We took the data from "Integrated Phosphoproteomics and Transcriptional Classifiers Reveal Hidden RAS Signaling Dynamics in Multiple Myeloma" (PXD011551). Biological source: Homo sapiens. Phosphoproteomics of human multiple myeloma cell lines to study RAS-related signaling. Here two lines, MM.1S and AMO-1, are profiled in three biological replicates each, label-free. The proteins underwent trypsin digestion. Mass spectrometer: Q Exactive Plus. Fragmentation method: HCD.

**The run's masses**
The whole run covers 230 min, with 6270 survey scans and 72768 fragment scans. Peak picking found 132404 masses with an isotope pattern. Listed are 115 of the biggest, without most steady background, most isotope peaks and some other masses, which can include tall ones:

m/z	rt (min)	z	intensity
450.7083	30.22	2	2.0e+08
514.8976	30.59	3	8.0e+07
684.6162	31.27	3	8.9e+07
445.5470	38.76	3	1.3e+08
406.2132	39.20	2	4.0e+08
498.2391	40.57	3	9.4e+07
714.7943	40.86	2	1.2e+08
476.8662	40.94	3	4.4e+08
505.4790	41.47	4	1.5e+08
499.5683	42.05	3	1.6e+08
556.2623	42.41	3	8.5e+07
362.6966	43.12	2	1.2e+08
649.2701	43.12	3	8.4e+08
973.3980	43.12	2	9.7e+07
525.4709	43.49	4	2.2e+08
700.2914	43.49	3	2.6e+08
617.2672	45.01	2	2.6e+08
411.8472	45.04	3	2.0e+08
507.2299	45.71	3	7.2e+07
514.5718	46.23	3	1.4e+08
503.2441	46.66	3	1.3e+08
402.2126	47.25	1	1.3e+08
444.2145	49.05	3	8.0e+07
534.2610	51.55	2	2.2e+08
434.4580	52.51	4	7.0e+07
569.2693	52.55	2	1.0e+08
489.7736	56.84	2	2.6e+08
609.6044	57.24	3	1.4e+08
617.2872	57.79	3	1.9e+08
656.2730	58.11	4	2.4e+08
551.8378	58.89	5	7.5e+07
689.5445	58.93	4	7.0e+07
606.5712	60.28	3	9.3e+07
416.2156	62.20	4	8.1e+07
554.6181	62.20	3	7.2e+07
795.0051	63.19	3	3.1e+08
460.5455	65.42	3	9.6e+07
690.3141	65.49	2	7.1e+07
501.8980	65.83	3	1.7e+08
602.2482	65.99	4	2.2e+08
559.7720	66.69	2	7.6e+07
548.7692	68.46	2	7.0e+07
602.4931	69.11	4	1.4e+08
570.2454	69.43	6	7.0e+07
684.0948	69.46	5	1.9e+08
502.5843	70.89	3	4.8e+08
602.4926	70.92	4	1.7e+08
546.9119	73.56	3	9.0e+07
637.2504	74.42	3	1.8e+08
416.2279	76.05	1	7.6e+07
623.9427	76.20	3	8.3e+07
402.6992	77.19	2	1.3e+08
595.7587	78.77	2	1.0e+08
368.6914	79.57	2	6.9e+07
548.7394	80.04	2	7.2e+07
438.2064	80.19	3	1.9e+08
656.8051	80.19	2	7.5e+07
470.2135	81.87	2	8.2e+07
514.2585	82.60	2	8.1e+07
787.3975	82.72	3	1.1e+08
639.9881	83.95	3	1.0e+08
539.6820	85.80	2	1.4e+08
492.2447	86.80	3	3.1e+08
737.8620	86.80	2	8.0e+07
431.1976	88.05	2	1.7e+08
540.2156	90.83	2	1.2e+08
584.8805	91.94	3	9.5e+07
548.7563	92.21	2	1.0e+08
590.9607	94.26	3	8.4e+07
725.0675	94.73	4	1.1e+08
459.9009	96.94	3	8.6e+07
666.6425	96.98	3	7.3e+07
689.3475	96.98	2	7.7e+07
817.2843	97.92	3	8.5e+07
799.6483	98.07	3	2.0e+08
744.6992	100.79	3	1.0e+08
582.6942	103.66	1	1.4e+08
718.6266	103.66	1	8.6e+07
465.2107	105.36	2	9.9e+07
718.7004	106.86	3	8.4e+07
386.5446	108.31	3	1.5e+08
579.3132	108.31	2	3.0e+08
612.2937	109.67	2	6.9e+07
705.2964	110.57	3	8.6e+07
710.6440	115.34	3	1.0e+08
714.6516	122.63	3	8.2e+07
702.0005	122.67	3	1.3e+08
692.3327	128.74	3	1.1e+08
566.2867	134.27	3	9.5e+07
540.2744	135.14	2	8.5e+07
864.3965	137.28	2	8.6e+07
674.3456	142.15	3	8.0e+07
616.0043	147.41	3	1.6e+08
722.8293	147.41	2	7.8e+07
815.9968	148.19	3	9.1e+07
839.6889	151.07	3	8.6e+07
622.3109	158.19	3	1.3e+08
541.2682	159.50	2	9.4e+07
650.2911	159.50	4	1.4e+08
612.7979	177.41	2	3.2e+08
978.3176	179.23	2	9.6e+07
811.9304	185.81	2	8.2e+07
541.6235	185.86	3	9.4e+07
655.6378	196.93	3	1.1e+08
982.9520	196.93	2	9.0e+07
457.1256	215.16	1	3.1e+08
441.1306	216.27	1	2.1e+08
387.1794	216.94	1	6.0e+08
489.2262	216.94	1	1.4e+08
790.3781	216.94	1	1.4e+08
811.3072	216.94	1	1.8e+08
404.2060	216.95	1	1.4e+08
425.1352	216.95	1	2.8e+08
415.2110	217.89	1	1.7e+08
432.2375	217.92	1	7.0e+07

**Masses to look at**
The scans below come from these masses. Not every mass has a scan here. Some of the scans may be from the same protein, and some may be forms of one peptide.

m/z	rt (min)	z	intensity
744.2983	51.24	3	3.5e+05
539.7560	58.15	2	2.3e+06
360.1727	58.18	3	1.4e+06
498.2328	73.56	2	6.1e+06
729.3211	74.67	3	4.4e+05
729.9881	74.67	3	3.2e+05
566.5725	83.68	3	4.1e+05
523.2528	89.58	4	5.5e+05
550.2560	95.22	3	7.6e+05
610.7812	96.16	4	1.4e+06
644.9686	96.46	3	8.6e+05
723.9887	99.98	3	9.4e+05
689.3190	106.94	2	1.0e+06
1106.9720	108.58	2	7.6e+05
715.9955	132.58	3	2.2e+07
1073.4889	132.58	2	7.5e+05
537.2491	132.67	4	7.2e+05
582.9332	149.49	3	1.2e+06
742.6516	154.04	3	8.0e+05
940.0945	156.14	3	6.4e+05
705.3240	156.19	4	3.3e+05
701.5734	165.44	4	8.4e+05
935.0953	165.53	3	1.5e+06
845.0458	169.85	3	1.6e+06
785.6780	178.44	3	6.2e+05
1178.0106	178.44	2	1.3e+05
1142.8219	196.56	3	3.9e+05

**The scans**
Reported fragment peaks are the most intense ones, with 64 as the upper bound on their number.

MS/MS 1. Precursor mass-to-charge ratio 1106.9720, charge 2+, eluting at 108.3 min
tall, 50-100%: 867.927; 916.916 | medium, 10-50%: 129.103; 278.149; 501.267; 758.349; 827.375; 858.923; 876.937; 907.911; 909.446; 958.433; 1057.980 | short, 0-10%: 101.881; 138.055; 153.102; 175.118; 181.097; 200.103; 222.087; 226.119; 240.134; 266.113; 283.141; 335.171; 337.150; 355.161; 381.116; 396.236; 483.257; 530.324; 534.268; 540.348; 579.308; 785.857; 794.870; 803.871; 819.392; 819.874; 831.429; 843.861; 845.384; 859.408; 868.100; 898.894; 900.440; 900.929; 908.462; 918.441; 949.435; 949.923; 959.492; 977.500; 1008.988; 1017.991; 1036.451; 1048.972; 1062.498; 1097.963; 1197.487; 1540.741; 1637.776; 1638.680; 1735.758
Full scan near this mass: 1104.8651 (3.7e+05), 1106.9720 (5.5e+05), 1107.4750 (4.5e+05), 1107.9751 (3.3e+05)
Best hit: AQT[Phospho]PPGPSLSGSKS[Phospho]PC[Carbamidomethyl]PQEK, probability 55%; AQT[Phospho]PPGPSLSGS[Phospho]KSPC[Carbamidomethyl]PQEK, probability 35%; AQT[Phospho]PPGPSLS[Phospho]GSKSPC[Carbamidomethyl]PQEK, probability 5%
Ions assigned, assuming the first: y_1-H2O = 129.103, b_2 = 200.103, internal PQ = 226.119, b_3-H3PO4 = 283.141, internal PQE-H2O = 337.150, internal PQE = 355.161, b_3 = 381.116, y_4-H2O = 483.257, y_4 = 501.267, b_6-H3PO4 = 534.268, y_6 = 758.349, y_16-H3PO4^2+ = 819.392, y_7-H3PO4 = 827.375, b_9-H3PO4 = 831.429, y_17-H3PO4^2+ = 867.927, y_17-H2O^2+ = 907.911, y_17^2+ = 916.916, y_18-H3PO4^2+ = 958.433, precursor-H3PO4^2+ = 1057.980, precursor-H2O^2+ = 1097.963, y_10 = 1197.487, y_15-H3PO4 = 1540.741, y_16-H3PO4 = 1637.776, y_16 = 1735.758

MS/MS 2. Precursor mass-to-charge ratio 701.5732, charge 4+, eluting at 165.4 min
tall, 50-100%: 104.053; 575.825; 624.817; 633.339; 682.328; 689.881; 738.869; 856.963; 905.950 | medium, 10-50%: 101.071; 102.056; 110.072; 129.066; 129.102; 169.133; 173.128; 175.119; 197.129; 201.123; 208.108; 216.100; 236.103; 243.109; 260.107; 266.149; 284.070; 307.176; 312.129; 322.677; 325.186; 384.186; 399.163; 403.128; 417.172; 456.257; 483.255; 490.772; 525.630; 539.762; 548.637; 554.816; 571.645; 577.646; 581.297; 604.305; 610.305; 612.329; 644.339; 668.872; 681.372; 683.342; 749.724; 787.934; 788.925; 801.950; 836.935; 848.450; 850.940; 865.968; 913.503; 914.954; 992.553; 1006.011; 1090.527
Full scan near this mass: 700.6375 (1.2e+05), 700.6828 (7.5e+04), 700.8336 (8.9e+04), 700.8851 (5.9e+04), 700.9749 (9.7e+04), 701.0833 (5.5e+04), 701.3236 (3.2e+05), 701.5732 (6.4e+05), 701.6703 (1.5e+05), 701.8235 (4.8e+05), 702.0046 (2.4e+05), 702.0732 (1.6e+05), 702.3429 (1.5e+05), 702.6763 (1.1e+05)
Best hit: AGMSSNQSISS[Phospho]PVLDAVPRT[Phospho]PSRER via the M+1 peak, probability 60%; AGMSSNQSIS[Phospho]SPVLDAVPRT[Phospho]PSRER via the M+1 peak, probability 15%
Ions assigned, assuming the first: a_2 = 101.071, Imm-E = 102.056, Imm-M = 104.053, b_2 = 129.066, internal PV-CO = 169.133, internal SI-CO = 173.128, y_1 = 175.119, internal PV = 197.129, internal SI = 201.123, internal QS = 216.100, internal NQ = 243.109, b_3 = 260.107, y_5^2+ = 322.677, internal SSNQ = 417.172, y_8-H3PO4^2+ = 490.772, y_8^2+ = 539.762, y_10-H3PO4^2+ = 575.825, y_10^2+ = 624.817, y_11-H3PO4^2+ = 633.339, y_11^2+ = 682.328, y_12-H3PO4^2+ = 689.881, y_12^2+ = 738.869, y_14^2+ = 836.935, y_16-H3PO4^2+ = 914.954

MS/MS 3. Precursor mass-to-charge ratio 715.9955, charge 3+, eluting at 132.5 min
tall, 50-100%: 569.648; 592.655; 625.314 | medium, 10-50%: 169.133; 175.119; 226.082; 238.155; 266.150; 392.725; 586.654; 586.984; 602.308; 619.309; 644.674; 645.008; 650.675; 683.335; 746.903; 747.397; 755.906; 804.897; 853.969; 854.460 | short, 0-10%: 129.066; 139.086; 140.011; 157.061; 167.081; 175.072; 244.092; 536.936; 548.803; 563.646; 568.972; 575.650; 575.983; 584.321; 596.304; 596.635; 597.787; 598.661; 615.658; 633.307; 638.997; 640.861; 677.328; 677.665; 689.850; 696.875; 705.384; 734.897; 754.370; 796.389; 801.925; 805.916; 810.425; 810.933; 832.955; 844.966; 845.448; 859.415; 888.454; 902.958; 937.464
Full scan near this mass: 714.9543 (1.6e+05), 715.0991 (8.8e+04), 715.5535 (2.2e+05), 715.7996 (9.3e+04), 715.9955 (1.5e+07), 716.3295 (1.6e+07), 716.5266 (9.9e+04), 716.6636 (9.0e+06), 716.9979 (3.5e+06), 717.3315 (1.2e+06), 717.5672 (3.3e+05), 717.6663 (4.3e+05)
Best hit: SSS[Phospho]PVTELASRS[Phospho]PIRQDR, probability 65%; SSS[Phospho]PVTELAS[Phospho]RSPIRQDR, probability 30%
Ions assigned, assuming the first: b_2-H2O = 157.061, b_2 = 175.072, y_1 = 175.119, b_3-H3PO4 = 244.092, y_6^2+ = 392.725, y_9-H3PO4^2+ = 548.803, y_10-H3PO4^2+ = 584.321, y_9^2+ = 597.787, y_15^3+ = 602.308, y_10^2+ = 633.307, y_11-H3PO4^2+ = 640.861, precursor-H3PO4^3+ = 683.335, y_11^2+ = 689.850, y_12-H3PO4^2+ = 705.384, y_12^2+ = 754.370, y_13-H3PO4^2+ = 755.906, y_13-NH3^2+ = 796.389, y_13^2+ = 804.897, y_15-H3PO4^2+ = 853.969, y_15^2+ = 902.958, y_16-H3PO4^2+ = 937.464

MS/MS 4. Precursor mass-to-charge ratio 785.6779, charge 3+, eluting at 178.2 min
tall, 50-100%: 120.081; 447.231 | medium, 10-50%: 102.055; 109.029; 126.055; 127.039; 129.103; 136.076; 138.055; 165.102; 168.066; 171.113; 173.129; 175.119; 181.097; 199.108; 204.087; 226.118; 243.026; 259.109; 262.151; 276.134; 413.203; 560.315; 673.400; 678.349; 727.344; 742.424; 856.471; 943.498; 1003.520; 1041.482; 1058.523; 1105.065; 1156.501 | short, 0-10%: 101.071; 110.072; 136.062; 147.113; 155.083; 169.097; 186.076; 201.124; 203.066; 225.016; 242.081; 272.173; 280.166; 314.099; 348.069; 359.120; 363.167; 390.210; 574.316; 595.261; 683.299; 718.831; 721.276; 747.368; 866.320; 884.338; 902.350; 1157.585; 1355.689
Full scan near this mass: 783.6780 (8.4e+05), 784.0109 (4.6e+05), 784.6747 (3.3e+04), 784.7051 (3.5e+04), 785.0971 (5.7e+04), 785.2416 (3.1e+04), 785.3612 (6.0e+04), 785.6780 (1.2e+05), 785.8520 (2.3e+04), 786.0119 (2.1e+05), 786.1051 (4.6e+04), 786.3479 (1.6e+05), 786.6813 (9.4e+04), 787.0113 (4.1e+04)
Best hit: FQSDSSSYPTVDSNS[Phospho]LLGQSR, probability 98%
Ions assigned: Imm-Q = 101.071, Imm-F = 120.081, Imm-Y = 136.076, internal LG = 171.113, internal TV-CO = 173.129, y_1 = 175.119, internal PT-H2O = 181.097, internal PT = 199.108, internal TV = 201.124, internal SD = 203.066, b_2-NH3 = 259.109, y_2 = 262.151, b_2 = 276.134, b_3 = 363.167, y_3 = 390.210, internal PTVD = 413.203, y_4 = 447.231, y_5 = 560.315, y_6 = 673.400, y_13-H3PO4^2+ = 678.349, y_13-NH3^2+ = 718.831, b_7-H2O = 721.276, y_13^2+ = 727.344, y_7-H3PO4 = 742.424, y_8-H3PO4 = 856.471, b_8-H2O = 884.338, b_8 = 902.350, y_9-H3PO4 = 943.498, y_9 = 1041.482, y_10-H3PO4 = 1058.523, y_10 = 1156.501, y_11-H3PO4 = 1157.585, y_13-H3PO4 = 1355.689

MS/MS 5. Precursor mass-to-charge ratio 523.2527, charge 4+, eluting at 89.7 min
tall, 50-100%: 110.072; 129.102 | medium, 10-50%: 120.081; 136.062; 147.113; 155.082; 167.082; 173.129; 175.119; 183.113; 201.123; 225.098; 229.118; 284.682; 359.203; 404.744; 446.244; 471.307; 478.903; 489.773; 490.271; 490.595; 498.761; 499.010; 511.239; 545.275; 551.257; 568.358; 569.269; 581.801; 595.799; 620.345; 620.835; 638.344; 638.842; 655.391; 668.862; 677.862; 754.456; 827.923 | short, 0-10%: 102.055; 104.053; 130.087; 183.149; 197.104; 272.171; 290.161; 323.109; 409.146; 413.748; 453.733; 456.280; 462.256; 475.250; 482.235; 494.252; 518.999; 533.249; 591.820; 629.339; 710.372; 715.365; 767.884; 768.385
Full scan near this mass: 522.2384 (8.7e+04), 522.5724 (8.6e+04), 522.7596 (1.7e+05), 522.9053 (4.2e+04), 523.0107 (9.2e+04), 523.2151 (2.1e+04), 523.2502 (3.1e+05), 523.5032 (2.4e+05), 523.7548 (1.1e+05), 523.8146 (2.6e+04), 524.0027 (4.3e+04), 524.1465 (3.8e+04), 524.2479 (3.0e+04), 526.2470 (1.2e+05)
Best hit: HSLSGSSPGMKDIPRT[Phospho]PSR, probability 95%
Ions assigned: Imm-M = 104.053, Imm-H = 110.072, y_1 = 175.119, a_2 = 197.104, b_2 = 225.098, y_3 = 359.203, y_7-H3PO4^2+ = 404.744, y_7^2+ = 453.733, y_8-H3PO4^2+ = 462.256, y_12^3+ = 478.903, b_5 = 482.235, precursor-H3PO4^4+ = 498.761, precursor-H3PO4^4+ 13C = 499.010, y_8^2+ = 511.239, precursor-NH3^4+ = 518.999, b_6-H2O = 551.257, b_6 = 569.269, y_10-H3PO4^2+ = 591.820, y_12-H3PO4^2+ = 668.862, y_16-H3PO4^2+ = 827.923

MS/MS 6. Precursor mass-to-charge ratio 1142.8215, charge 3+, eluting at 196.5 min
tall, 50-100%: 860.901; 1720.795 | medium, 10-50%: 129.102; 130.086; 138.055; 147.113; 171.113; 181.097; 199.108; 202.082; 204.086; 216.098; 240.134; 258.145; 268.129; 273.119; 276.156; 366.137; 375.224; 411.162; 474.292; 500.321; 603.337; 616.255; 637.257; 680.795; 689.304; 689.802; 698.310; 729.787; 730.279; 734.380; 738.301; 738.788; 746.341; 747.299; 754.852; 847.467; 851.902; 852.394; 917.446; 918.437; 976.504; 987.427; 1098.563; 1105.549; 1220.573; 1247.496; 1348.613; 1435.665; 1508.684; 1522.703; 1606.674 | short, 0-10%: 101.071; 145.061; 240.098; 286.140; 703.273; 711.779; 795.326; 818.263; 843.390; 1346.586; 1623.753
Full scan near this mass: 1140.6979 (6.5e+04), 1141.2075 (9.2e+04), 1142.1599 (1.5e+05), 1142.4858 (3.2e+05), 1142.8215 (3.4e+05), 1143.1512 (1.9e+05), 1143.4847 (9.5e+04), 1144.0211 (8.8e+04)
Best hit: SGAGSS[Phospho]PETKEQNS[Phospho]ALPTSSQDEELMEVVEK via the M+2 peak, probability 45%; SGAGS[Phospho]S[Phospho]PETKEQNSALPTSSQDEELMEVVEK via the M+2 peak, probability 20%; SGAGSS[Phospho]PET[Phospho]KEQNSALPTSSQDEELMEVVEK via the M+2 peak, probability 20%; SGAGS[Phospho]SPETKEQNS[Phospho]ALPTSSQDEELMEVVEK via the M+2 peak, probability 5%
Ions assigned, assuming the first: Imm-Q = 101.071, y_1-H2O = 129.102, y_1-NH3 = 130.086, b_2 = 145.061, y_1 = 147.113, internal PT-CO = 171.113, internal PT-H2O = 181.097, internal PT = 199.108, b_3 = 216.098, y_2-H2O = 258.145, internal PTS-H2O = 268.129, b_4 = 273.119, y_2 = 276.156, internal PTS = 286.140, y_3 = 375.224, y_4 = 474.292, y_5 = 603.337, internal PTSSQD = 616.255, b_14-H3PO4^2+ = 711.779, y_6 = 734.380, b_15-H3PO4^2+ = 747.299, y_7 = 847.467, y_15-H2O^2+ = 851.902, y_15-NH3^2+ = 852.394, y_15^2+ = 860.901, y_16^2+ = 917.446, y_8 = 976.504, y_9 = 1105.549, y_10 = 1220.573, y_12 = 1435.665, y_13 = 1522.703, b_16-H3PO4 = 1606.674, y_14 = 1623.753, y_15 = 1720.795

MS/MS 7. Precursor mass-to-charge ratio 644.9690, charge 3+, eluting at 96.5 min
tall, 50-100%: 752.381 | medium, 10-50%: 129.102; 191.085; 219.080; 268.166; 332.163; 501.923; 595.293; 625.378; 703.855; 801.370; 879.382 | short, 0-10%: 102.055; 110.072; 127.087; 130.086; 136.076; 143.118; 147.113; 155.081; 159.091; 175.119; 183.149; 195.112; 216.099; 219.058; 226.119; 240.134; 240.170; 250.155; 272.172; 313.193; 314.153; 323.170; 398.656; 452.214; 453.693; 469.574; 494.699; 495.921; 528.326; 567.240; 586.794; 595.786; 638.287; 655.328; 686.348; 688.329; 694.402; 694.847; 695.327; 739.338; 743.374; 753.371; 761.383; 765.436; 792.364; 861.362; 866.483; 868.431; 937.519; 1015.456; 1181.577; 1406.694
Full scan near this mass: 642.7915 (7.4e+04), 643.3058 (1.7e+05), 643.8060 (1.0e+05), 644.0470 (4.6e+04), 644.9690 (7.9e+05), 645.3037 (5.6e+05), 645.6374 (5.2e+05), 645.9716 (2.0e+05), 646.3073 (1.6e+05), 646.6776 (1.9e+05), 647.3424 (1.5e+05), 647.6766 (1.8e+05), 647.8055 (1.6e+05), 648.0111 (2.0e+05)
Best hit: M[Oxidation]ALPPQEDATAS[Phospho]PPRQK, probability 99%
Ions assigned: Imm-E = 102.055, y_1-H2O = 129.102, y_1-NH3 = 130.086, y_1 = 147.113, b_2-CH4SO = 155.081, a_2 = 191.085, internal PP = 195.112, b_2 = 219.080, internal PQ = 226.119, b_3-CH4SO = 268.166, y_5^2+ = 313.193, b_3-H2O = 314.153, internal PPQ = 323.170, b_3 = 332.163, internal PPQE = 452.214, y_4 = 528.326, internal PPQED = 567.240, y_5 = 625.378, y_12-H3PO4^2+ = 655.328, y_6-H3PO4 = 694.402, y_13-H3PO4^2+ = 703.855, y_14-H3PO4^2+ = 752.381, y_7-H3PO4 = 765.436, y_14^2+ = 801.370, y_8-H3PO4 = 866.483, y_9-H3PO4 = 937.519, y_13-H3PO4 = 1406.694

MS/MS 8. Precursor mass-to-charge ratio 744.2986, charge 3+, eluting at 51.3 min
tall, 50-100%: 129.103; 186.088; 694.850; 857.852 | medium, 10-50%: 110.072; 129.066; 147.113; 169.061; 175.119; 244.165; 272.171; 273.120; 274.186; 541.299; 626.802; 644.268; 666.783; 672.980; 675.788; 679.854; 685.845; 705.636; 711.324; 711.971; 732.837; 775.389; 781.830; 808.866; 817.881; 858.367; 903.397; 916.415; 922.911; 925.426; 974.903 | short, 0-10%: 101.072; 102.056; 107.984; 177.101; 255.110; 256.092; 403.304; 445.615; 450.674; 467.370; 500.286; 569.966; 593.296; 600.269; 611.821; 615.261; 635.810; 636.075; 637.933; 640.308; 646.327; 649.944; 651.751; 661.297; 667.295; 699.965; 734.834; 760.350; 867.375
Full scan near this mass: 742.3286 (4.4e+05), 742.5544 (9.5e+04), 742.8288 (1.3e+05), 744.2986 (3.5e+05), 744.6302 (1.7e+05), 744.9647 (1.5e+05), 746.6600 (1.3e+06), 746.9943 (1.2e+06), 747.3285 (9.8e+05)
Best hit: GQSQTS[Phospho]PDHRS[Phospho]DTSSPEVR, probability 80%; GQSQT[Phospho]SPDHRS[Phospho]DTSSPEVR, probability 5%
Ions assigned, assuming the first: Imm-Q = 101.072, Imm-E = 102.056, Imm-H = 110.072, b_2-NH3 = 169.061, y_1 = 175.119, b_2 = 186.088, b_3-H2O = 255.110, b_3-NH3 = 256.092, b_3 = 273.120, y_2 = 274.186, y_4 = 500.286, y_11-H3PO4^2+ = 626.802, y_11-H2O^2+ = 666.783, y_11^2+ = 675.788, y_13-H3PO4^2+ = 732.837, y_7 = 775.389, y_13^2+ = 781.830

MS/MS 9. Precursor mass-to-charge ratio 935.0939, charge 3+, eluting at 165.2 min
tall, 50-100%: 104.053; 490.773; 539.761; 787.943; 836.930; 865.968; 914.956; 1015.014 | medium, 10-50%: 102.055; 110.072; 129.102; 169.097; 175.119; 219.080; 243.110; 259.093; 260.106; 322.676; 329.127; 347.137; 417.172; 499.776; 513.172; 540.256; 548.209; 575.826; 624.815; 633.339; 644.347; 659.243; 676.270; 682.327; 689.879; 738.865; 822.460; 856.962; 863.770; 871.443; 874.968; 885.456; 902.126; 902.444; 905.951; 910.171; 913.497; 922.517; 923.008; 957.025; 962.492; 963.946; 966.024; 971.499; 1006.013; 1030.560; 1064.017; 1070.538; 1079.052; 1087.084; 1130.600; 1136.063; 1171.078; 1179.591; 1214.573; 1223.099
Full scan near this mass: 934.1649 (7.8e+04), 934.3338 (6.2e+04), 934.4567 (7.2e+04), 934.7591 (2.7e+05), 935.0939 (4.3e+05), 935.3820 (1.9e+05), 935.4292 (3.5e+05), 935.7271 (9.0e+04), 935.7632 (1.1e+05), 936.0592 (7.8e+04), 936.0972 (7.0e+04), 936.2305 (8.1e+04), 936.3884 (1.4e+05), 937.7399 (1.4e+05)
Best hit: AGMSSNQSISS[Phospho]PVLDAVPRT[Phospho]PSRER via the M+1 peak, probability 95%
Ions assigned: Imm-E = 102.055, Imm-M = 104.053, y_1 = 175.119, internal MS = 219.080, internal NQ = 243.110, b_3 = 260.106, y_5^2+ = 322.676, b_4-H2O = 329.127, b_4 = 347.137, internal SSNQ = 417.172, y_8-H3PO4^2+ = 490.773, y_8^2+ = 539.761, b_6 = 548.209, y_10-H3PO4^2+ = 575.826, y_10^2+ = 624.815, y_11-H3PO4^2+ = 633.339, y_5 = 644.347, b_7-NH3 = 659.243, b_7 = 676.270, y_11^2+ = 682.327, y_12-H3PO4^2+ = 689.879, y_12^2+ = 738.865, y_14-H3PO4^2+ = 787.943, y_14^2+ = 836.930, y_15-H3PO4^2+ = 871.443, y_16-H3PO4^2+ = 914.956, y_16^2+ = 963.946, y_17-H3PO4^2+ = 971.499, y_18-H3PO4^2+ = 1015.014, y_19-H3PO4^2+ = 1079.052, y_20-H3PO4^2+ = 1136.063, y_21-H3PO4^2+ = 1179.591, y_22-H3PO4^2+ = 1223.099

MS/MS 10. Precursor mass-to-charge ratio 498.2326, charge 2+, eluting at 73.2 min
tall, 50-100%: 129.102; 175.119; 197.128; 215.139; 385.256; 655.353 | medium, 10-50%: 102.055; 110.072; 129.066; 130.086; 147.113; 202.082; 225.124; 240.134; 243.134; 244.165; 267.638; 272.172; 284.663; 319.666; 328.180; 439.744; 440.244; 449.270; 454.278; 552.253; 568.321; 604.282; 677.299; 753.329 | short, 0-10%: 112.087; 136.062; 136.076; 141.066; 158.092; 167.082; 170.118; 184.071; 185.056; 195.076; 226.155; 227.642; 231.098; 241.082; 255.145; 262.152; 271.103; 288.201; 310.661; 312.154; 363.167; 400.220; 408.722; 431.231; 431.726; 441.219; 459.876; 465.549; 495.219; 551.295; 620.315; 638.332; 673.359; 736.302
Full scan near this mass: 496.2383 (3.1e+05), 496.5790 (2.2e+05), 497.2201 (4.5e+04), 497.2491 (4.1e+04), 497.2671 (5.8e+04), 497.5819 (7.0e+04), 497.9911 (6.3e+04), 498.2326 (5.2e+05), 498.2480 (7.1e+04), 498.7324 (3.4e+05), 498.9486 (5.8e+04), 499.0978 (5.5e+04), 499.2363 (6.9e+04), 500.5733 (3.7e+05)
Best hit: ELSNS[Phospho]PLR, probability 99%
Ions assigned: a_1 = 102.055, Imm-R-NH3 = 112.087, y_1-NH3 = 158.092, y_1 = 175.119, internal SN-H2O = 184.071, internal SN = 202.082, a_2 = 215.139, b_2-H2O = 225.124, y_4-H3PO4^2+ = 227.642, b_2 = 243.134, y_5-H3PO4^2+ = 284.663, y_2 = 288.201, b_3-H2O = 312.154, y_6-H3PO4^2+ = 328.180, y_3 = 385.256, y_4-H3PO4 = 454.278, y_4 = 552.253, y_5-H3PO4 = 568.321, y_6-H3PO4 = 655.353, y_6-NH3 = 736.302, y_6 = 753.329

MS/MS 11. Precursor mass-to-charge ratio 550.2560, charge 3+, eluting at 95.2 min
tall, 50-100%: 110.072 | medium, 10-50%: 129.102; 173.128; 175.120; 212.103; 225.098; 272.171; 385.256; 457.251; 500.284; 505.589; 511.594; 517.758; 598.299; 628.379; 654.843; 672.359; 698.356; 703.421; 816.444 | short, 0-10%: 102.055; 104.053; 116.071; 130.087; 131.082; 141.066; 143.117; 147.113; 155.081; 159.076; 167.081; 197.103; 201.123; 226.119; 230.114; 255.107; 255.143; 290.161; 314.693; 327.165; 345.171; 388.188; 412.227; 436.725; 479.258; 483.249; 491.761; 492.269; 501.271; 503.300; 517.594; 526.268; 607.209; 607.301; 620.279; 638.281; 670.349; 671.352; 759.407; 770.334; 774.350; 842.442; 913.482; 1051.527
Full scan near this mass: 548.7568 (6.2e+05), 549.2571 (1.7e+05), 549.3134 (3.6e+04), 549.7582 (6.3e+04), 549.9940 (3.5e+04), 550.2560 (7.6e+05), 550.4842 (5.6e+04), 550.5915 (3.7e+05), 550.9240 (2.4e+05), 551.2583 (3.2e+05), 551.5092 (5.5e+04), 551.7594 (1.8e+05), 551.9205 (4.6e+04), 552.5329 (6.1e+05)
Best hit: HSLSGSS[Phospho]PGMKDIPR, probability 90%
Ions assigned: Imm-M = 104.053, Imm-H = 110.072, internal PG = 155.081, internal SL-CO = 173.128, y_1 = 175.120, a_2 = 197.103, internal SL = 201.123, b_2 = 225.098, y_2-NH3 = 255.143, y_2 = 272.171, y_5^2+ = 314.693, y_3 = 385.256, y_8^2+ = 457.251, y_9-H3PO4^2+ = 491.761, y_4 = 500.284, precursor-H3PO4^3+ = 517.594, y_12-H3PO4^2+ = 607.301, y_5 = 628.379, b_7-H3PO4 = 638.281, y_7 = 816.444, y_8 = 913.482

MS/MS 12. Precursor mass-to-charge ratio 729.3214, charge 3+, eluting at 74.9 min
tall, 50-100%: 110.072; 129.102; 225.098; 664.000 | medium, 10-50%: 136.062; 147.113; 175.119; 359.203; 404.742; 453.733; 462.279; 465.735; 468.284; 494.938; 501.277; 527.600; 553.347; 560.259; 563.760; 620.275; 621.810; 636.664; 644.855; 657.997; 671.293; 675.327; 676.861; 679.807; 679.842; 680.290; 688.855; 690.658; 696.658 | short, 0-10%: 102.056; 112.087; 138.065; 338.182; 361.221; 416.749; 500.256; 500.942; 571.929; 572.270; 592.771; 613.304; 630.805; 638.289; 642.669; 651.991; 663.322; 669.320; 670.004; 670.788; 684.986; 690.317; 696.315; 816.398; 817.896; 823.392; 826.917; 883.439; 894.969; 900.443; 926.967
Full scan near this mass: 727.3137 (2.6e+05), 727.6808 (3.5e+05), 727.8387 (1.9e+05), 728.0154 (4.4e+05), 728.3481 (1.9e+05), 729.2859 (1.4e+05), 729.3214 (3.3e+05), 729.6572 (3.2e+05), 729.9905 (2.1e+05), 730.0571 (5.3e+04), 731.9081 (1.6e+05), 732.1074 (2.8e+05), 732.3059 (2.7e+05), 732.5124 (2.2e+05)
Best hit: HSLSGSS[Phospho]PGM[Oxidation]KDIPRT[Phospho]PSR, probability 40%; HSLS[Phospho]GSSPGM[Oxidation]KDIPRT[Phospho]PSR, probability 35%; HSLSGS[Phospho]SPGM[Oxidation]KDIPRT[Phospho]PSR, probability 10%
Ions assigned, assuming the first: Imm-H = 110.072, Imm-R-NH3 = 112.087, y_1 = 175.119, b_2 = 225.098, b_3 = 338.182, y_3 = 359.203, y_7-H3PO4^2+ = 404.742, y_7^2+ = 453.733, b_7-H3PO4 = 638.289, y_12-H3PO4^2+ = 676.861, y_5 = 696.315, precursor-H3PO4^3+ = 696.658

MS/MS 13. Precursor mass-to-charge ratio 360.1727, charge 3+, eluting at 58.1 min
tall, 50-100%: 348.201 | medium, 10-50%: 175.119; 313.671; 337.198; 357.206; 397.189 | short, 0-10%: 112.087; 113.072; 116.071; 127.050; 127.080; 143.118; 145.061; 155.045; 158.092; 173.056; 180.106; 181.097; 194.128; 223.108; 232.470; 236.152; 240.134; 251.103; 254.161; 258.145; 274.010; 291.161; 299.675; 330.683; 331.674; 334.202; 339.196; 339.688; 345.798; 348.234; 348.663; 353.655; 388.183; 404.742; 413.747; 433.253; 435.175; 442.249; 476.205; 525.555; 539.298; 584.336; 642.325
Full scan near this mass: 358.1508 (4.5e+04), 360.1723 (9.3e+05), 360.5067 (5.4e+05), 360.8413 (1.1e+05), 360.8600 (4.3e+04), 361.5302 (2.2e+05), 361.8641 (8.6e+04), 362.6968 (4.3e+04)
Best hit: DGLPRT[Phospho]PSR, probability 85%; DGLPRTPS[Phospho]R, probability 15%
Ions assigned, assuming the first: Imm-R-NH3 = 112.087, a_2 = 145.061, b_2-H2O = 155.045, y_1-NH3 = 158.092, b_2 = 173.056, y_1 = 175.119, y_3^2+ = 180.106, internal PR = 254.161, a_3 = 258.145, y_5-H3PO4^2+ = 299.675, y_6-H3PO4^2+ = 348.201, y_5^2+ = 348.663, y_6-H2O^2+ = 388.183, y_6^2+ = 397.189, y_7-H3PO4^2+ = 404.742, y_8-H3PO4^2+ = 433.253, internal PRT[Phospho] = 435.175, b_5 = 539.298

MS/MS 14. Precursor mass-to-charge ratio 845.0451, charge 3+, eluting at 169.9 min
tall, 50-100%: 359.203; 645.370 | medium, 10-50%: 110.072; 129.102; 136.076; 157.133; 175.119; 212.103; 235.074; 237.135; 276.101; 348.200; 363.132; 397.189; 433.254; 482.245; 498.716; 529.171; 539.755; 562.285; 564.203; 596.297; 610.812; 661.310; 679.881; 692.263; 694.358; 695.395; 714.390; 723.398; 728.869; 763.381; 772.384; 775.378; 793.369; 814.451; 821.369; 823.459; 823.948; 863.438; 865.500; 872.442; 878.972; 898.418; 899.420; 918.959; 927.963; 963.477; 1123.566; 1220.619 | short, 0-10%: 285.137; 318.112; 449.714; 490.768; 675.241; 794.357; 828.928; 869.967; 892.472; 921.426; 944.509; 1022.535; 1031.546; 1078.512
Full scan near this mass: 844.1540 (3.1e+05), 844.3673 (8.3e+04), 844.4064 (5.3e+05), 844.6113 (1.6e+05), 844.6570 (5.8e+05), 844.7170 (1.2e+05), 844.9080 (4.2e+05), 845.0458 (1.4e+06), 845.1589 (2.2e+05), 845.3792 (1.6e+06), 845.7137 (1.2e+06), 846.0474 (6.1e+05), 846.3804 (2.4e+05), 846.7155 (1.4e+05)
Best hit: AGM[Oxidation]SSNQSISS[Phospho]PVLDAVPRT[Phospho]PSR, probability 95%
Ions assigned: y_1 = 175.119, b_3-CH4SO = 212.103, internal M[Oxidation]S = 235.074, b_3 = 276.101, y_6-H3PO4^2+ = 348.200, y_3 = 359.203, b_4 = 363.132, y_6^2+ = 397.189, y_8-H3PO4^2+ = 433.254, y_8^2+ = 482.245, y_9-H3PO4^2+ = 490.768, y_9^2+ = 539.755, b_6 = 564.203, y_10^2+ = 596.297, y_12-H3PO4^2+ = 645.370, b_7-NH3 = 675.241, b_7 = 692.263, y_12^2+ = 694.358, y_6-H3PO4 = 695.395, y_13-H3PO4^2+ = 728.869, y_14-H3PO4^2+ = 772.384, y_6 = 793.369, y_14^2+ = 821.369, y_15-H3PO4^2+ = 828.928, y_8-H3PO4 = 865.500, y_16-H3PO4^2+ = 872.442, y_16^2+ = 921.426, y_8 = 963.477, y_9 = 1078.512

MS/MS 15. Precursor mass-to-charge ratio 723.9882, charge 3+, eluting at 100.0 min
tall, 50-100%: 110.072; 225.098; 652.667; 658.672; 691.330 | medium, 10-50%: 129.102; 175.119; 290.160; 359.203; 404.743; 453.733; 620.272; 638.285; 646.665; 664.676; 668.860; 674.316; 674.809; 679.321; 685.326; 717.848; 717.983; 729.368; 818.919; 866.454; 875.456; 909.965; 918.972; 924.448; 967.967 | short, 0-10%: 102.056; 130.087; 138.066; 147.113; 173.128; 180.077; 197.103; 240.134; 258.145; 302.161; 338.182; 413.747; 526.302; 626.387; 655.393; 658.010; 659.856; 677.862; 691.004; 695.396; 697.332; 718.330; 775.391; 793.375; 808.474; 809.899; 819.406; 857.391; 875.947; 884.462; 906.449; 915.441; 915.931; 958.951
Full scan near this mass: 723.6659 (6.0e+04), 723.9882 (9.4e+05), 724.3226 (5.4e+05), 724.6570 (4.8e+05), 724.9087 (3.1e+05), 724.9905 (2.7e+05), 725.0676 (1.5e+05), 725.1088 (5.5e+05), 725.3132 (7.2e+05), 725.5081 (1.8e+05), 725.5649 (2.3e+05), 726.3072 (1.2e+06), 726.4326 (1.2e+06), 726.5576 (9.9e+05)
Relative to scan 5, the neutral mass is about 79.96 Da heavier. Recurring here: that scan's b_2, y_1, y_3 and y_7^2+.
Best hit: HSLSGSS[Phospho]PGMKDIPRT[Phospho]PSR, probability 60%; HSLS[Phospho]GSSPGMKDIPRT[Phospho]PSR, probability 30%; HSLSGS[Phospho]SPGMKDIPRT[Phospho]PSR, probability 10%
Ions assigned, assuming the first: Imm-H = 110.072, y_1 = 175.119, a_2 = 197.103, b_2 = 225.098, internal LSG-H2O = 240.134, internal LSG = 258.145, b_3 = 338.182, y_3 = 359.203, y_7-H3PO4^2+ = 404.743, y_7^2+ = 453.733, y_9-H3PO4^2+ = 526.302, b_7-H3PO4 = 638.285, y_12-H3PO4^2+ = 668.860, precursor-H3PO4^3+ = 691.330, y_6-H3PO4 = 695.396, y_12^2+ = 717.848, precursor-H2O^3+ = 717.983, y_6 = 793.375, y_7-H3PO4 = 808.474, b_16-H3PO4^2+ = 857.391, y_7 = 906.449, y_17-H3PO4^2+ = 924.448, y_18-H3PO4^2+ = 967.967

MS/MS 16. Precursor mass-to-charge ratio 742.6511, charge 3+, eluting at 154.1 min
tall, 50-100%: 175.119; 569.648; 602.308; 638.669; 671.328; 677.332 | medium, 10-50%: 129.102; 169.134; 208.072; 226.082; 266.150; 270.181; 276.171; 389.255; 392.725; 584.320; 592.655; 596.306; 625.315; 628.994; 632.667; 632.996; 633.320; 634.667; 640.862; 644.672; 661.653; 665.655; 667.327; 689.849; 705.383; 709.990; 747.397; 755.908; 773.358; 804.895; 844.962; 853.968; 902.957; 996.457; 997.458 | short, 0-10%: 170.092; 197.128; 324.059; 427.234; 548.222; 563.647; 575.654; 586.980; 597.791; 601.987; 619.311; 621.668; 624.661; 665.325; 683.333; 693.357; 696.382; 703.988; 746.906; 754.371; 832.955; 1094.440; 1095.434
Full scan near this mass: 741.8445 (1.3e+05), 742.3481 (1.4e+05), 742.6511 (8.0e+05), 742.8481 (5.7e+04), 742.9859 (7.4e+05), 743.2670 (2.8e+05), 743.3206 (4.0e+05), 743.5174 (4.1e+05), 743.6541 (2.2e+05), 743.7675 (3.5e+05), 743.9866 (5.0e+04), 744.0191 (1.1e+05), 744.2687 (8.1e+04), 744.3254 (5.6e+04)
Best hit: S[Phospho]SS[Phospho]PVTELASRS[Phospho]PIRQDR, probability 60%; SS[Phospho]S[Phospho]PVTELASRS[Phospho]PIRQDR, probability 25%; S[Phospho]S[Phospho]SPVTELASRS[Phospho]PIRQDR, probability 5%
Ions assigned, assuming the first: y_1 = 175.119, b_3-H3PO4 = 324.059, y_6^2+ = 392.725, y_7-H3PO4^2+ = 427.234, y_10-H3PO4^2+ = 584.320, y_9^2+ = 597.791, y_15^3+ = 602.308, y_11-H3PO4^2+ = 640.862, y_11^2+ = 689.849, y_12-H3PO4^2+ = 705.383, precursor-H3PO4^3+ = 709.990, y_12^2+ = 754.371, y_13-H3PO4^2+ = 755.908, y_13^2+ = 804.895, y_15-H3PO4^2+ = 853.968, y_15^2+ = 902.957

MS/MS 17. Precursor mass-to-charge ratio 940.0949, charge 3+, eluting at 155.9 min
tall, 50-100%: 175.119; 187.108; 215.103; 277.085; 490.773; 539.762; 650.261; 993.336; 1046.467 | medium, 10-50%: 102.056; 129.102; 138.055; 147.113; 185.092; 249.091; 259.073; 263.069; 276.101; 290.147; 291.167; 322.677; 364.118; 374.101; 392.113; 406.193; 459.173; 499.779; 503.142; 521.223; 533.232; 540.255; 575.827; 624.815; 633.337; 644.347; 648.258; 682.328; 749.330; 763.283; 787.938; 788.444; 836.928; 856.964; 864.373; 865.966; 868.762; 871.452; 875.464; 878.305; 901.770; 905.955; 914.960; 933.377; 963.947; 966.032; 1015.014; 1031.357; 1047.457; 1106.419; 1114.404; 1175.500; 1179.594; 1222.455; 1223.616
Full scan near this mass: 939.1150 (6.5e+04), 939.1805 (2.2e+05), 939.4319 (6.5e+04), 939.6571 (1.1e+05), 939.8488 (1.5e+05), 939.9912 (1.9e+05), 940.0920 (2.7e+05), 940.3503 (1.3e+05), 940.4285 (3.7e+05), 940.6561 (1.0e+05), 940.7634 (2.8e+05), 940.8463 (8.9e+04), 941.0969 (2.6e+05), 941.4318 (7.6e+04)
Relative to scan 14, this peptide measures about 285.15 Da heavier. The peaks in common include that scan's b_3 and y_1. Shifted by that mass, divided by the ion's charge: that scan's y_3 to 644.347 (y_5 here), y_6^2+ to 539.762 (y_8^2+ here), y_8^2+ to 624.815 (y_10^2+ here), y_9^2+ to 682.328 (y_11^2+ here), y_12^2+ to 836.928 (y_14^2+ here).
Best hit: AGM[Oxidation]SSNQSISS[Phospho]PVLDAVPRT[Phospho]PSRER, probability 85%
Ions assigned: Imm-E = 102.056, y_1 = 175.119, b_3 = 276.101, y_5^2+ = 322.677, y_8-H3PO4^2+ = 490.773, y_8^2+ = 539.762, y_10-H3PO4^2+ = 575.827, y_10^2+ = 624.815, y_11-H3PO4^2+ = 633.337, y_5 = 644.347, y_11^2+ = 682.328, y_14-H3PO4^2+ = 787.938, y_14-H3PO4^2+ 13C = 788.444, y_14^2+ = 836.928, y_16-H3PO4^2+ = 914.960, y_16^2+ = 963.947, y_18-H3PO4^2+ = 1015.014

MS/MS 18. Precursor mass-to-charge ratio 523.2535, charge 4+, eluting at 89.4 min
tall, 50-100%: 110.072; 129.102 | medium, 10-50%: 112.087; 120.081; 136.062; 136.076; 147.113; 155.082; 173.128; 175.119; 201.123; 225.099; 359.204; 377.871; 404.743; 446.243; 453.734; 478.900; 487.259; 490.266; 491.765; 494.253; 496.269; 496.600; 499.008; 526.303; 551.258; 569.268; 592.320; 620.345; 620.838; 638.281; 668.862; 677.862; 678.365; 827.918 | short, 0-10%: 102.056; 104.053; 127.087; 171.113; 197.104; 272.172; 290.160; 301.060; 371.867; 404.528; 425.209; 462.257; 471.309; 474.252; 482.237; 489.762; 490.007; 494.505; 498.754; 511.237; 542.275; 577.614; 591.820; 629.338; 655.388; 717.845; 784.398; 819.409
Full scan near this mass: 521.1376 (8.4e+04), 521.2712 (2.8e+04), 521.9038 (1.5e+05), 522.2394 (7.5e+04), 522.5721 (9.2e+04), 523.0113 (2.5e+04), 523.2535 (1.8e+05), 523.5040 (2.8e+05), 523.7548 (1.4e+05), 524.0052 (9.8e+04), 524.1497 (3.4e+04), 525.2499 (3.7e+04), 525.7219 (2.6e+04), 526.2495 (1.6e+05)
Same precursor as scan 5 and at about the same time. Shared peaks include that scan's b_2, b_5, b_6, y_1, y_3, y_7^2+, y_8^2+ and y_12^3+.
Best hit: HSLSGSSPGMKDIPRT[Phospho]PSR, probability 98%
Ions assigned: Imm-M = 104.053, Imm-H = 110.072, Imm-R-NH3 = 112.087, internal PG-CO = 127.087, internal PG = 155.082, internal SL-CO = 173.128, y_1 = 175.119, a_2 = 197.104, internal SL = 201.123, b_2 = 225.099, y_3 = 359.204, y_7-H3PO4^2+ = 404.743, b_4 = 425.209, y_7^2+ = 453.734, y_8-H3PO4^2+ = 462.257, y_12^3+ = 478.900, b_5 = 482.237, precursor-H3PO4^4+ = 498.754, precursor-H3PO4^4+ 13C = 499.008, y_8^2+ = 511.237, y_9-H3PO4^2+ = 526.303, b_6-H2O = 551.258, b_6 = 569.268, y_10-H3PO4^2+ = 591.820, y_10-H3PO4^2+ 13C = 592.320, y_11-H3PO4^2+ = 620.345, b_7-H2O = 638.281, y_12-H3PO4^2+ = 668.862, y_12^2+ = 717.845, y_15-H3PO4^2+ = 784.398, y_16-H3PO4^2+ = 827.918

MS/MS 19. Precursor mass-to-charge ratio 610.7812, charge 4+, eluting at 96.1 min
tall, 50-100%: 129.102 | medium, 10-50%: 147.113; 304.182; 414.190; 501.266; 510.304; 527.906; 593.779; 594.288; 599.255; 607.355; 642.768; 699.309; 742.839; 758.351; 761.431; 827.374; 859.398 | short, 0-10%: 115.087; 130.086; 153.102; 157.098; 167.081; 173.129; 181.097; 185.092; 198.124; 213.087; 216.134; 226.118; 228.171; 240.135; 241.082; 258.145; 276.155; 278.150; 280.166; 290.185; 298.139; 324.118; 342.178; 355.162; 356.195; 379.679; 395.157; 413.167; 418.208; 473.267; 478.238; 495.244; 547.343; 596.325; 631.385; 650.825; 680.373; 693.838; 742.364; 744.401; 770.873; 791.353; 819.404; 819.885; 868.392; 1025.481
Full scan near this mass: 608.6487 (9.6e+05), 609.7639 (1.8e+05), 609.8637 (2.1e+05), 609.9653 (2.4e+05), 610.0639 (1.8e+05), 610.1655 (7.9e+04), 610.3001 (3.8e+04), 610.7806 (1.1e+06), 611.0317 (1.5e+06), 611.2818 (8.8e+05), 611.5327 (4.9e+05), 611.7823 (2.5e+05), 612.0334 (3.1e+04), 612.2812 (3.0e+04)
Best hit: VKAQT[Phospho]PPGPSLSGSKS[Phospho]PC[Carbamidomethyl]PQEK, probability 99%
Ions assigned: y_1-H2O = 129.102, y_1-NH3 = 130.086, y_1 = 147.113, internal PS-CO = 157.098, internal PS-H2O = 167.081, internal PS = 185.092, internal PQ-CO = 198.124, internal SK = 216.134, internal PQ = 226.118, b_2 = 228.171, y_2-H2O = 258.145, y_2 = 276.155, b_6-H3PO4^2+ = 304.182, internal PQE = 355.162, y_6^2+ = 379.679, y_7-H3PO4^2+ = 414.190, b_10-H3PO4^2+ = 473.267, y_8-H3PO4^2+ = 478.238, y_4 = 501.266, b_5-H3PO4 = 510.304, y_14^3+ = 527.906, y_11-H3PO4^2+ = 593.779, y_10^2+ = 599.255, b_6-H3PO4 = 607.355, y_11^2+ = 642.768, b_13^2+ = 650.825, y_13-H3PO4^2+ = 693.838, y_12^2+ = 699.309, y_14-H3PO4^2+ = 742.364, y_6 = 758.351, b_8-H3PO4 = 761.431, y_15-H3PO4^2+ = 770.873, y_14^2+ = 791.353, y_16-H3PO4^2+ = 819.404, y_7-H3PO4 = 827.374, b_8 = 859.398, y_16^2+ = 868.392, b_10-H2O = 1025.481

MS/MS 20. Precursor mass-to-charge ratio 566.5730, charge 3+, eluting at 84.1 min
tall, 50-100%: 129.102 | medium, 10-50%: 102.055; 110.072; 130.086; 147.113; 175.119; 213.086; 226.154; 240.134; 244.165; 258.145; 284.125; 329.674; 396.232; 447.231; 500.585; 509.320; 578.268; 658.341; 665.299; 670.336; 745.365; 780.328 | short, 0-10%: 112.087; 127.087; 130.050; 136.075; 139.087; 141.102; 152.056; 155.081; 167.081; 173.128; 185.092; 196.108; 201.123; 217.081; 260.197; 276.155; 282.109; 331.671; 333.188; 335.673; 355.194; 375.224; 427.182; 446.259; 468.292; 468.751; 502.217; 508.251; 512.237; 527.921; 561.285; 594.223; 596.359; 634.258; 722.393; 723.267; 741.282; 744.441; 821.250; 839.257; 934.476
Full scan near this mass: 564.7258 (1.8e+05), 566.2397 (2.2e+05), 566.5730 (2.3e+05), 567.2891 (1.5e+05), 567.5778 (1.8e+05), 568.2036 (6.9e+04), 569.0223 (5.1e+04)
Best hit: SSGHSS[Phospho]SELSPDAVEK via the M+1 peak, probability 30%; SSGHS[Phospho]SSELSPDAVEK via the M+1 peak, probability 30%; SSGHSSS[Phospho]ELSPDAVEK via the M+1 peak, probability 15%; SS[Phospho]GHSSSELSPDAVEK via the M+1 peak, probability 10%
Ions assigned, assuming the first: Imm-E = 102.055, Imm-H = 110.072, y_1-H2O = 129.102, y_1-NH3 = 130.086, y_1 = 147.113, y_2-H2O = 258.145, y_2 = 276.155, internal PDA = 284.125, y_6^2+ = 329.674, y_3 = 375.224, y_4 = 446.259, internal PDAVE = 512.237, y_5 = 561.285, y_6 = 658.341, b_8-H3PO4 = 741.282, y_7 = 745.365, b_8-H2O = 821.250, b_8 = 839.257

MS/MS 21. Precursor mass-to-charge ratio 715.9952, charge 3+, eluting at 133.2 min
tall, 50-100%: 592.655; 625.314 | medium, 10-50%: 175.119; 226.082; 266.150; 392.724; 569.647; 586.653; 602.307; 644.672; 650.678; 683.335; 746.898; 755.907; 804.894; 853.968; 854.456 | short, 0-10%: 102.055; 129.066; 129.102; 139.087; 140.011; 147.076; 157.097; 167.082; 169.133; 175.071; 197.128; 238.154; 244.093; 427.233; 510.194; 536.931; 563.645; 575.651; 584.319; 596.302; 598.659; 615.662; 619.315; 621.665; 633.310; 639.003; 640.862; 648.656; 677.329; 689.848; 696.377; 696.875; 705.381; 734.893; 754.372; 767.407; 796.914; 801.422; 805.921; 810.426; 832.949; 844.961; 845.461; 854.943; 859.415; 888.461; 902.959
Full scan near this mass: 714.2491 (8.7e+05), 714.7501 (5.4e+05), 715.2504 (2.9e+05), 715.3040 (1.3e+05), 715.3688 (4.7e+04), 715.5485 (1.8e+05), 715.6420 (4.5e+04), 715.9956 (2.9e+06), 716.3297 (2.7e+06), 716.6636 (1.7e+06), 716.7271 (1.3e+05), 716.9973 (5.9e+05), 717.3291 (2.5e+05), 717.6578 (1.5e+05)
Best hit: SSS[Phospho]PVTELASRS[Phospho]PIRQDR, probability 90%; SSS[Phospho]PVTELAS[Phospho]RSPIRQDR, probability 5%
Ions assigned, assuming the first: Imm-E = 102.055, a_2 = 147.076, b_2 = 175.071, y_1 = 175.119, b_3-H3PO4 = 244.093, y_6^2+ = 392.724, y_7-H3PO4^2+ = 427.233, y_10-H3PO4^2+ = 584.319, y_15^3+ = 602.307, y_10^2+ = 633.310, y_11-H3PO4^2+ = 640.862, precursor-H3PO4^3+ = 683.335, y_11^2+ = 689.848, y_12-H3PO4^2+ = 705.381, y_12^2+ = 754.372, y_13-H3PO4^2+ = 755.907, y_6-NH3 = 767.407, y_13^2+ = 804.894, y_15-H3PO4^2+ = 853.968, y_15^2+ = 902.959

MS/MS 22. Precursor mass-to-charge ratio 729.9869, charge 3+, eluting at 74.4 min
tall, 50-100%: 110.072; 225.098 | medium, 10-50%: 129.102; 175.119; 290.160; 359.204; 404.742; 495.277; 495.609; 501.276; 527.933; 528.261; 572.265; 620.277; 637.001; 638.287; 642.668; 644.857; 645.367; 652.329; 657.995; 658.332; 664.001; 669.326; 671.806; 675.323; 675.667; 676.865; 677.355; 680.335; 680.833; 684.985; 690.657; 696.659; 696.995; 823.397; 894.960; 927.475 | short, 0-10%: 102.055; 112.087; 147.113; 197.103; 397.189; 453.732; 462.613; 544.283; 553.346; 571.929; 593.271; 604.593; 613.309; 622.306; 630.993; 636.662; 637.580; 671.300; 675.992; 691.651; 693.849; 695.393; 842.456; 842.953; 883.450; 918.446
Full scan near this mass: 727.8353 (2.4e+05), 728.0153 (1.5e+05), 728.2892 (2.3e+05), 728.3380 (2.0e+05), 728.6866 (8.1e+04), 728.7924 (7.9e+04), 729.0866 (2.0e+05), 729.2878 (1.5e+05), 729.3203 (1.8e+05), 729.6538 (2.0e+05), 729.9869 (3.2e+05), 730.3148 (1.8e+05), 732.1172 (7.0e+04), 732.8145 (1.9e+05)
Best hit: HSLSGSS[Phospho]PGM[Oxidation]KDIPRT[Phospho]PSR via the M+2 peak, probability 45%; HSLS[Phospho]GSSPGM[Oxidation]KDIPRT[Phospho]PSR via the M+2 peak, probability 30%; HSLSGS[Phospho]SPGM[Oxidation]KDIPRT[Phospho]PSR via the M+2 peak, probability 10%
Ions assigned, assuming the first: Imm-H = 110.072, Imm-R-NH3 = 112.087, y_1 = 175.119, a_2 = 197.103, b_2 = 225.098, y_3 = 359.204, y_6^2+ = 397.189, y_7-H3PO4^2+ = 404.742, y_7^2+ = 453.732, b_7-H3PO4 = 638.287, y_12-H3PO4^2+ = 676.865, y_6-H3PO4 = 695.393, precursor-H3PO4^3+ = 696.659, precursor-H3PO4^3+ 13C = 696.995

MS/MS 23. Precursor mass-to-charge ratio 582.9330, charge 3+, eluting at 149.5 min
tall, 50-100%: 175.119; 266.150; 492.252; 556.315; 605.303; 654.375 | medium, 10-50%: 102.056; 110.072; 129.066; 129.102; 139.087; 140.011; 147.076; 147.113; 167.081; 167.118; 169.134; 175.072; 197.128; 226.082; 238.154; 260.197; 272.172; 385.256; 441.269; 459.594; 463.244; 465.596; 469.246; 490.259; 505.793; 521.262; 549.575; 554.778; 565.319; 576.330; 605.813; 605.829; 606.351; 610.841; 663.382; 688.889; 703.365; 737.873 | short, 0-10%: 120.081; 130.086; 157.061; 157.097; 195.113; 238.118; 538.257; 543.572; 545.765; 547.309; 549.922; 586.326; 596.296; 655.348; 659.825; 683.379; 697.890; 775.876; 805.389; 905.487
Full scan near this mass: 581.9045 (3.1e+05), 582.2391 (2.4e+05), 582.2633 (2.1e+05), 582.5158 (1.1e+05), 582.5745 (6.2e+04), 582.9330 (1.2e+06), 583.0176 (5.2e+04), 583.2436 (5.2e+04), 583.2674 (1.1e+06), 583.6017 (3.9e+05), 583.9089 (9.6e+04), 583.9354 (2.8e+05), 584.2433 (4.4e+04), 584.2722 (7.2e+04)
Relative to scan 21, the neutral mass is about 399.19 Da lighter. Recurring here: that scan's b_2 and y_1. Shifted by that mass, divided by the ion's charge: scan 21's y_11^2+ to 490.259 (y_8^2+ here), y_12^2+ to 554.778 (y_9^2+ here), y_13^2+ to 605.303 (y_10^2+ here), y_15^2+ to 703.365 (y_12^2+ here), y_15^3+ to 469.246 (y_12^3+ here).
Best hit: SSS[Phospho]PVTELASRS[Phospho]PIR, probability 80%; SSS[Phospho]PVTELAS[Phospho]RSPIR, probability 15%
Ions assigned, assuming the first: Imm-E = 102.056, a_2 = 147.076, b_2-H2O = 157.061, b_2 = 175.072, y_1 = 175.119, y_3 = 385.256, y_8-H3PO4^2+ = 441.269, y_12^3+ = 469.246, y_8^2+ = 490.259, y_9-H3PO4^2+ = 505.793, y_9^2+ = 554.778, y_10-H3PO4^2+ = 556.315, y_10-H2O^2+ = 596.296, y_10^2+ = 605.303, y_12-H3PO4^2+ = 654.375, y_12^2+ = 703.365, y_13-H3PO4^2+ = 737.873

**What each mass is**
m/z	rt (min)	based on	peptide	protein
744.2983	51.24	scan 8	GQSQTS[Phospho]PDHRS[Phospho]DTSSPEVR (site uncertain)	SRRM2
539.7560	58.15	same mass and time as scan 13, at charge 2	DGLPRT[Phospho]PSR (site uncertain)	SRRM2
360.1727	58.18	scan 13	DGLPRT[Phospho]PSR (site uncertain)	SRRM2
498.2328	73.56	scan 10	ELSNS[Phospho]PLR	SRRM2
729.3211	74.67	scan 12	HSLSGSS[Phospho]PGM[Oxidation]KDIPRT[Phospho]PSR (site uncertain)	SRRM2
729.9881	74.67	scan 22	HSLSGSS[Phospho]PGM[Oxidation]KDIPRT[Phospho]PSR via the M+2 peak (only a guess)	SRRM2, if the peptide is right
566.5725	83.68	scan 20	SSGHSS[Phospho]SELSPDAVEK via the M+1 peak (site uncertain)	SRRM2
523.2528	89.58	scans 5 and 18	HSLSGSSPGMKDIPRT[Phospho]PSR	SRRM2
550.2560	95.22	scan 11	HSLSGSS[Phospho]PGMKDIPR	SRRM2
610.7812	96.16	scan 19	VKAQT[Phospho]PPGPSLSGSKS[Phospho]PC[Carbamidomethyl]PQEK	SRRM2
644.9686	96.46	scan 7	M[Oxidation]ALPPQEDATAS[Phospho]PPRQK	SRRM2
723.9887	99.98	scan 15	HSLSGSS[Phospho]PGMKDIPRT[Phospho]PSR (site uncertain)	SRRM2
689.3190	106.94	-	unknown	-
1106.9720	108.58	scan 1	AQT[Phospho]PPGPSLSGSKS[Phospho]PC[Carbamidomethyl]PQEK (site uncertain)	SRRM2
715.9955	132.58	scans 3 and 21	SSS[Phospho]PVTELASRS[Phospho]PIRQDR (site uncertain)	SRRM2
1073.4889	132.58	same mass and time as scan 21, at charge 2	SSS[Phospho]PVTELASRS[Phospho]PIRQDR (site uncertain)	SRRM2
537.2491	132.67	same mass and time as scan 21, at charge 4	SSS[Phospho]PVTELASRS[Phospho]PIRQDR (site uncertain)	SRRM2
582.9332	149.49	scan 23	SSS[Phospho]PVTELASRS[Phospho]PIR (site uncertain)	SRRM2
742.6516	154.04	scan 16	S[Phospho]SS[Phospho]PVTELASRS[Phospho]PIRQDR (site uncertain)	SRRM2
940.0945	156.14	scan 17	AGM[Oxidation]SSNQSISS[Phospho]PVLDAVPRT[Phospho]PSRER	SRRM2
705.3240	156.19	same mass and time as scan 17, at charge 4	AGM[Oxidation]SSNQSISS[Phospho]PVLDAVPRT[Phospho]PSRER	SRRM2
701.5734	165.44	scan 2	AGMSSNQSISS[Phospho]PVLDAVPRT[Phospho]PSRER via the M+1 peak (uncertain)	SRRM2, if the peptide is right
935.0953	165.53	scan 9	AGMSSNQSISS[Phospho]PVLDAVPRT[Phospho]PSRER via the M+1 peak	SRRM2
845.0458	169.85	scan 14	AGM[Oxidation]SSNQSISS[Phospho]PVLDAVPRT[Phospho]PSR	SRRM2
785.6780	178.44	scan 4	FQSDSSSYPTVDSNS[Phospho]LLGQSR	SRRM2
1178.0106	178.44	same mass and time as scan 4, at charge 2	FQSDSSSYPTVDSNS[Phospho]LLGQSR	SRRM2
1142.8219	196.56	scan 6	SGAGSS[Phospho]PETKEQNS[Phospho]ALPTSSQDEELMEVVEK via the M+2 peak (site uncertain)	SRRM2

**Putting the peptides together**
- Scans 1, 3, 4, 5, 6, 7, 8, 9, 10, 11, 12, 13, 14, 15, 16, 17, 18, 19, 20, 21 and 23: 15 peptides of Serine/arginine repetitive matrix protein 2 (SRRM2, Q9UQ35). These scans cover residues 999-1020, 1059-1077, 1101-1118, 1138-1158, 1168-1184, 1214-1244, 1316-1323, 1378-1418, 1429-1437 and 1457-1475 of its 2752 residues. Scans 2 and 22 may belong here too.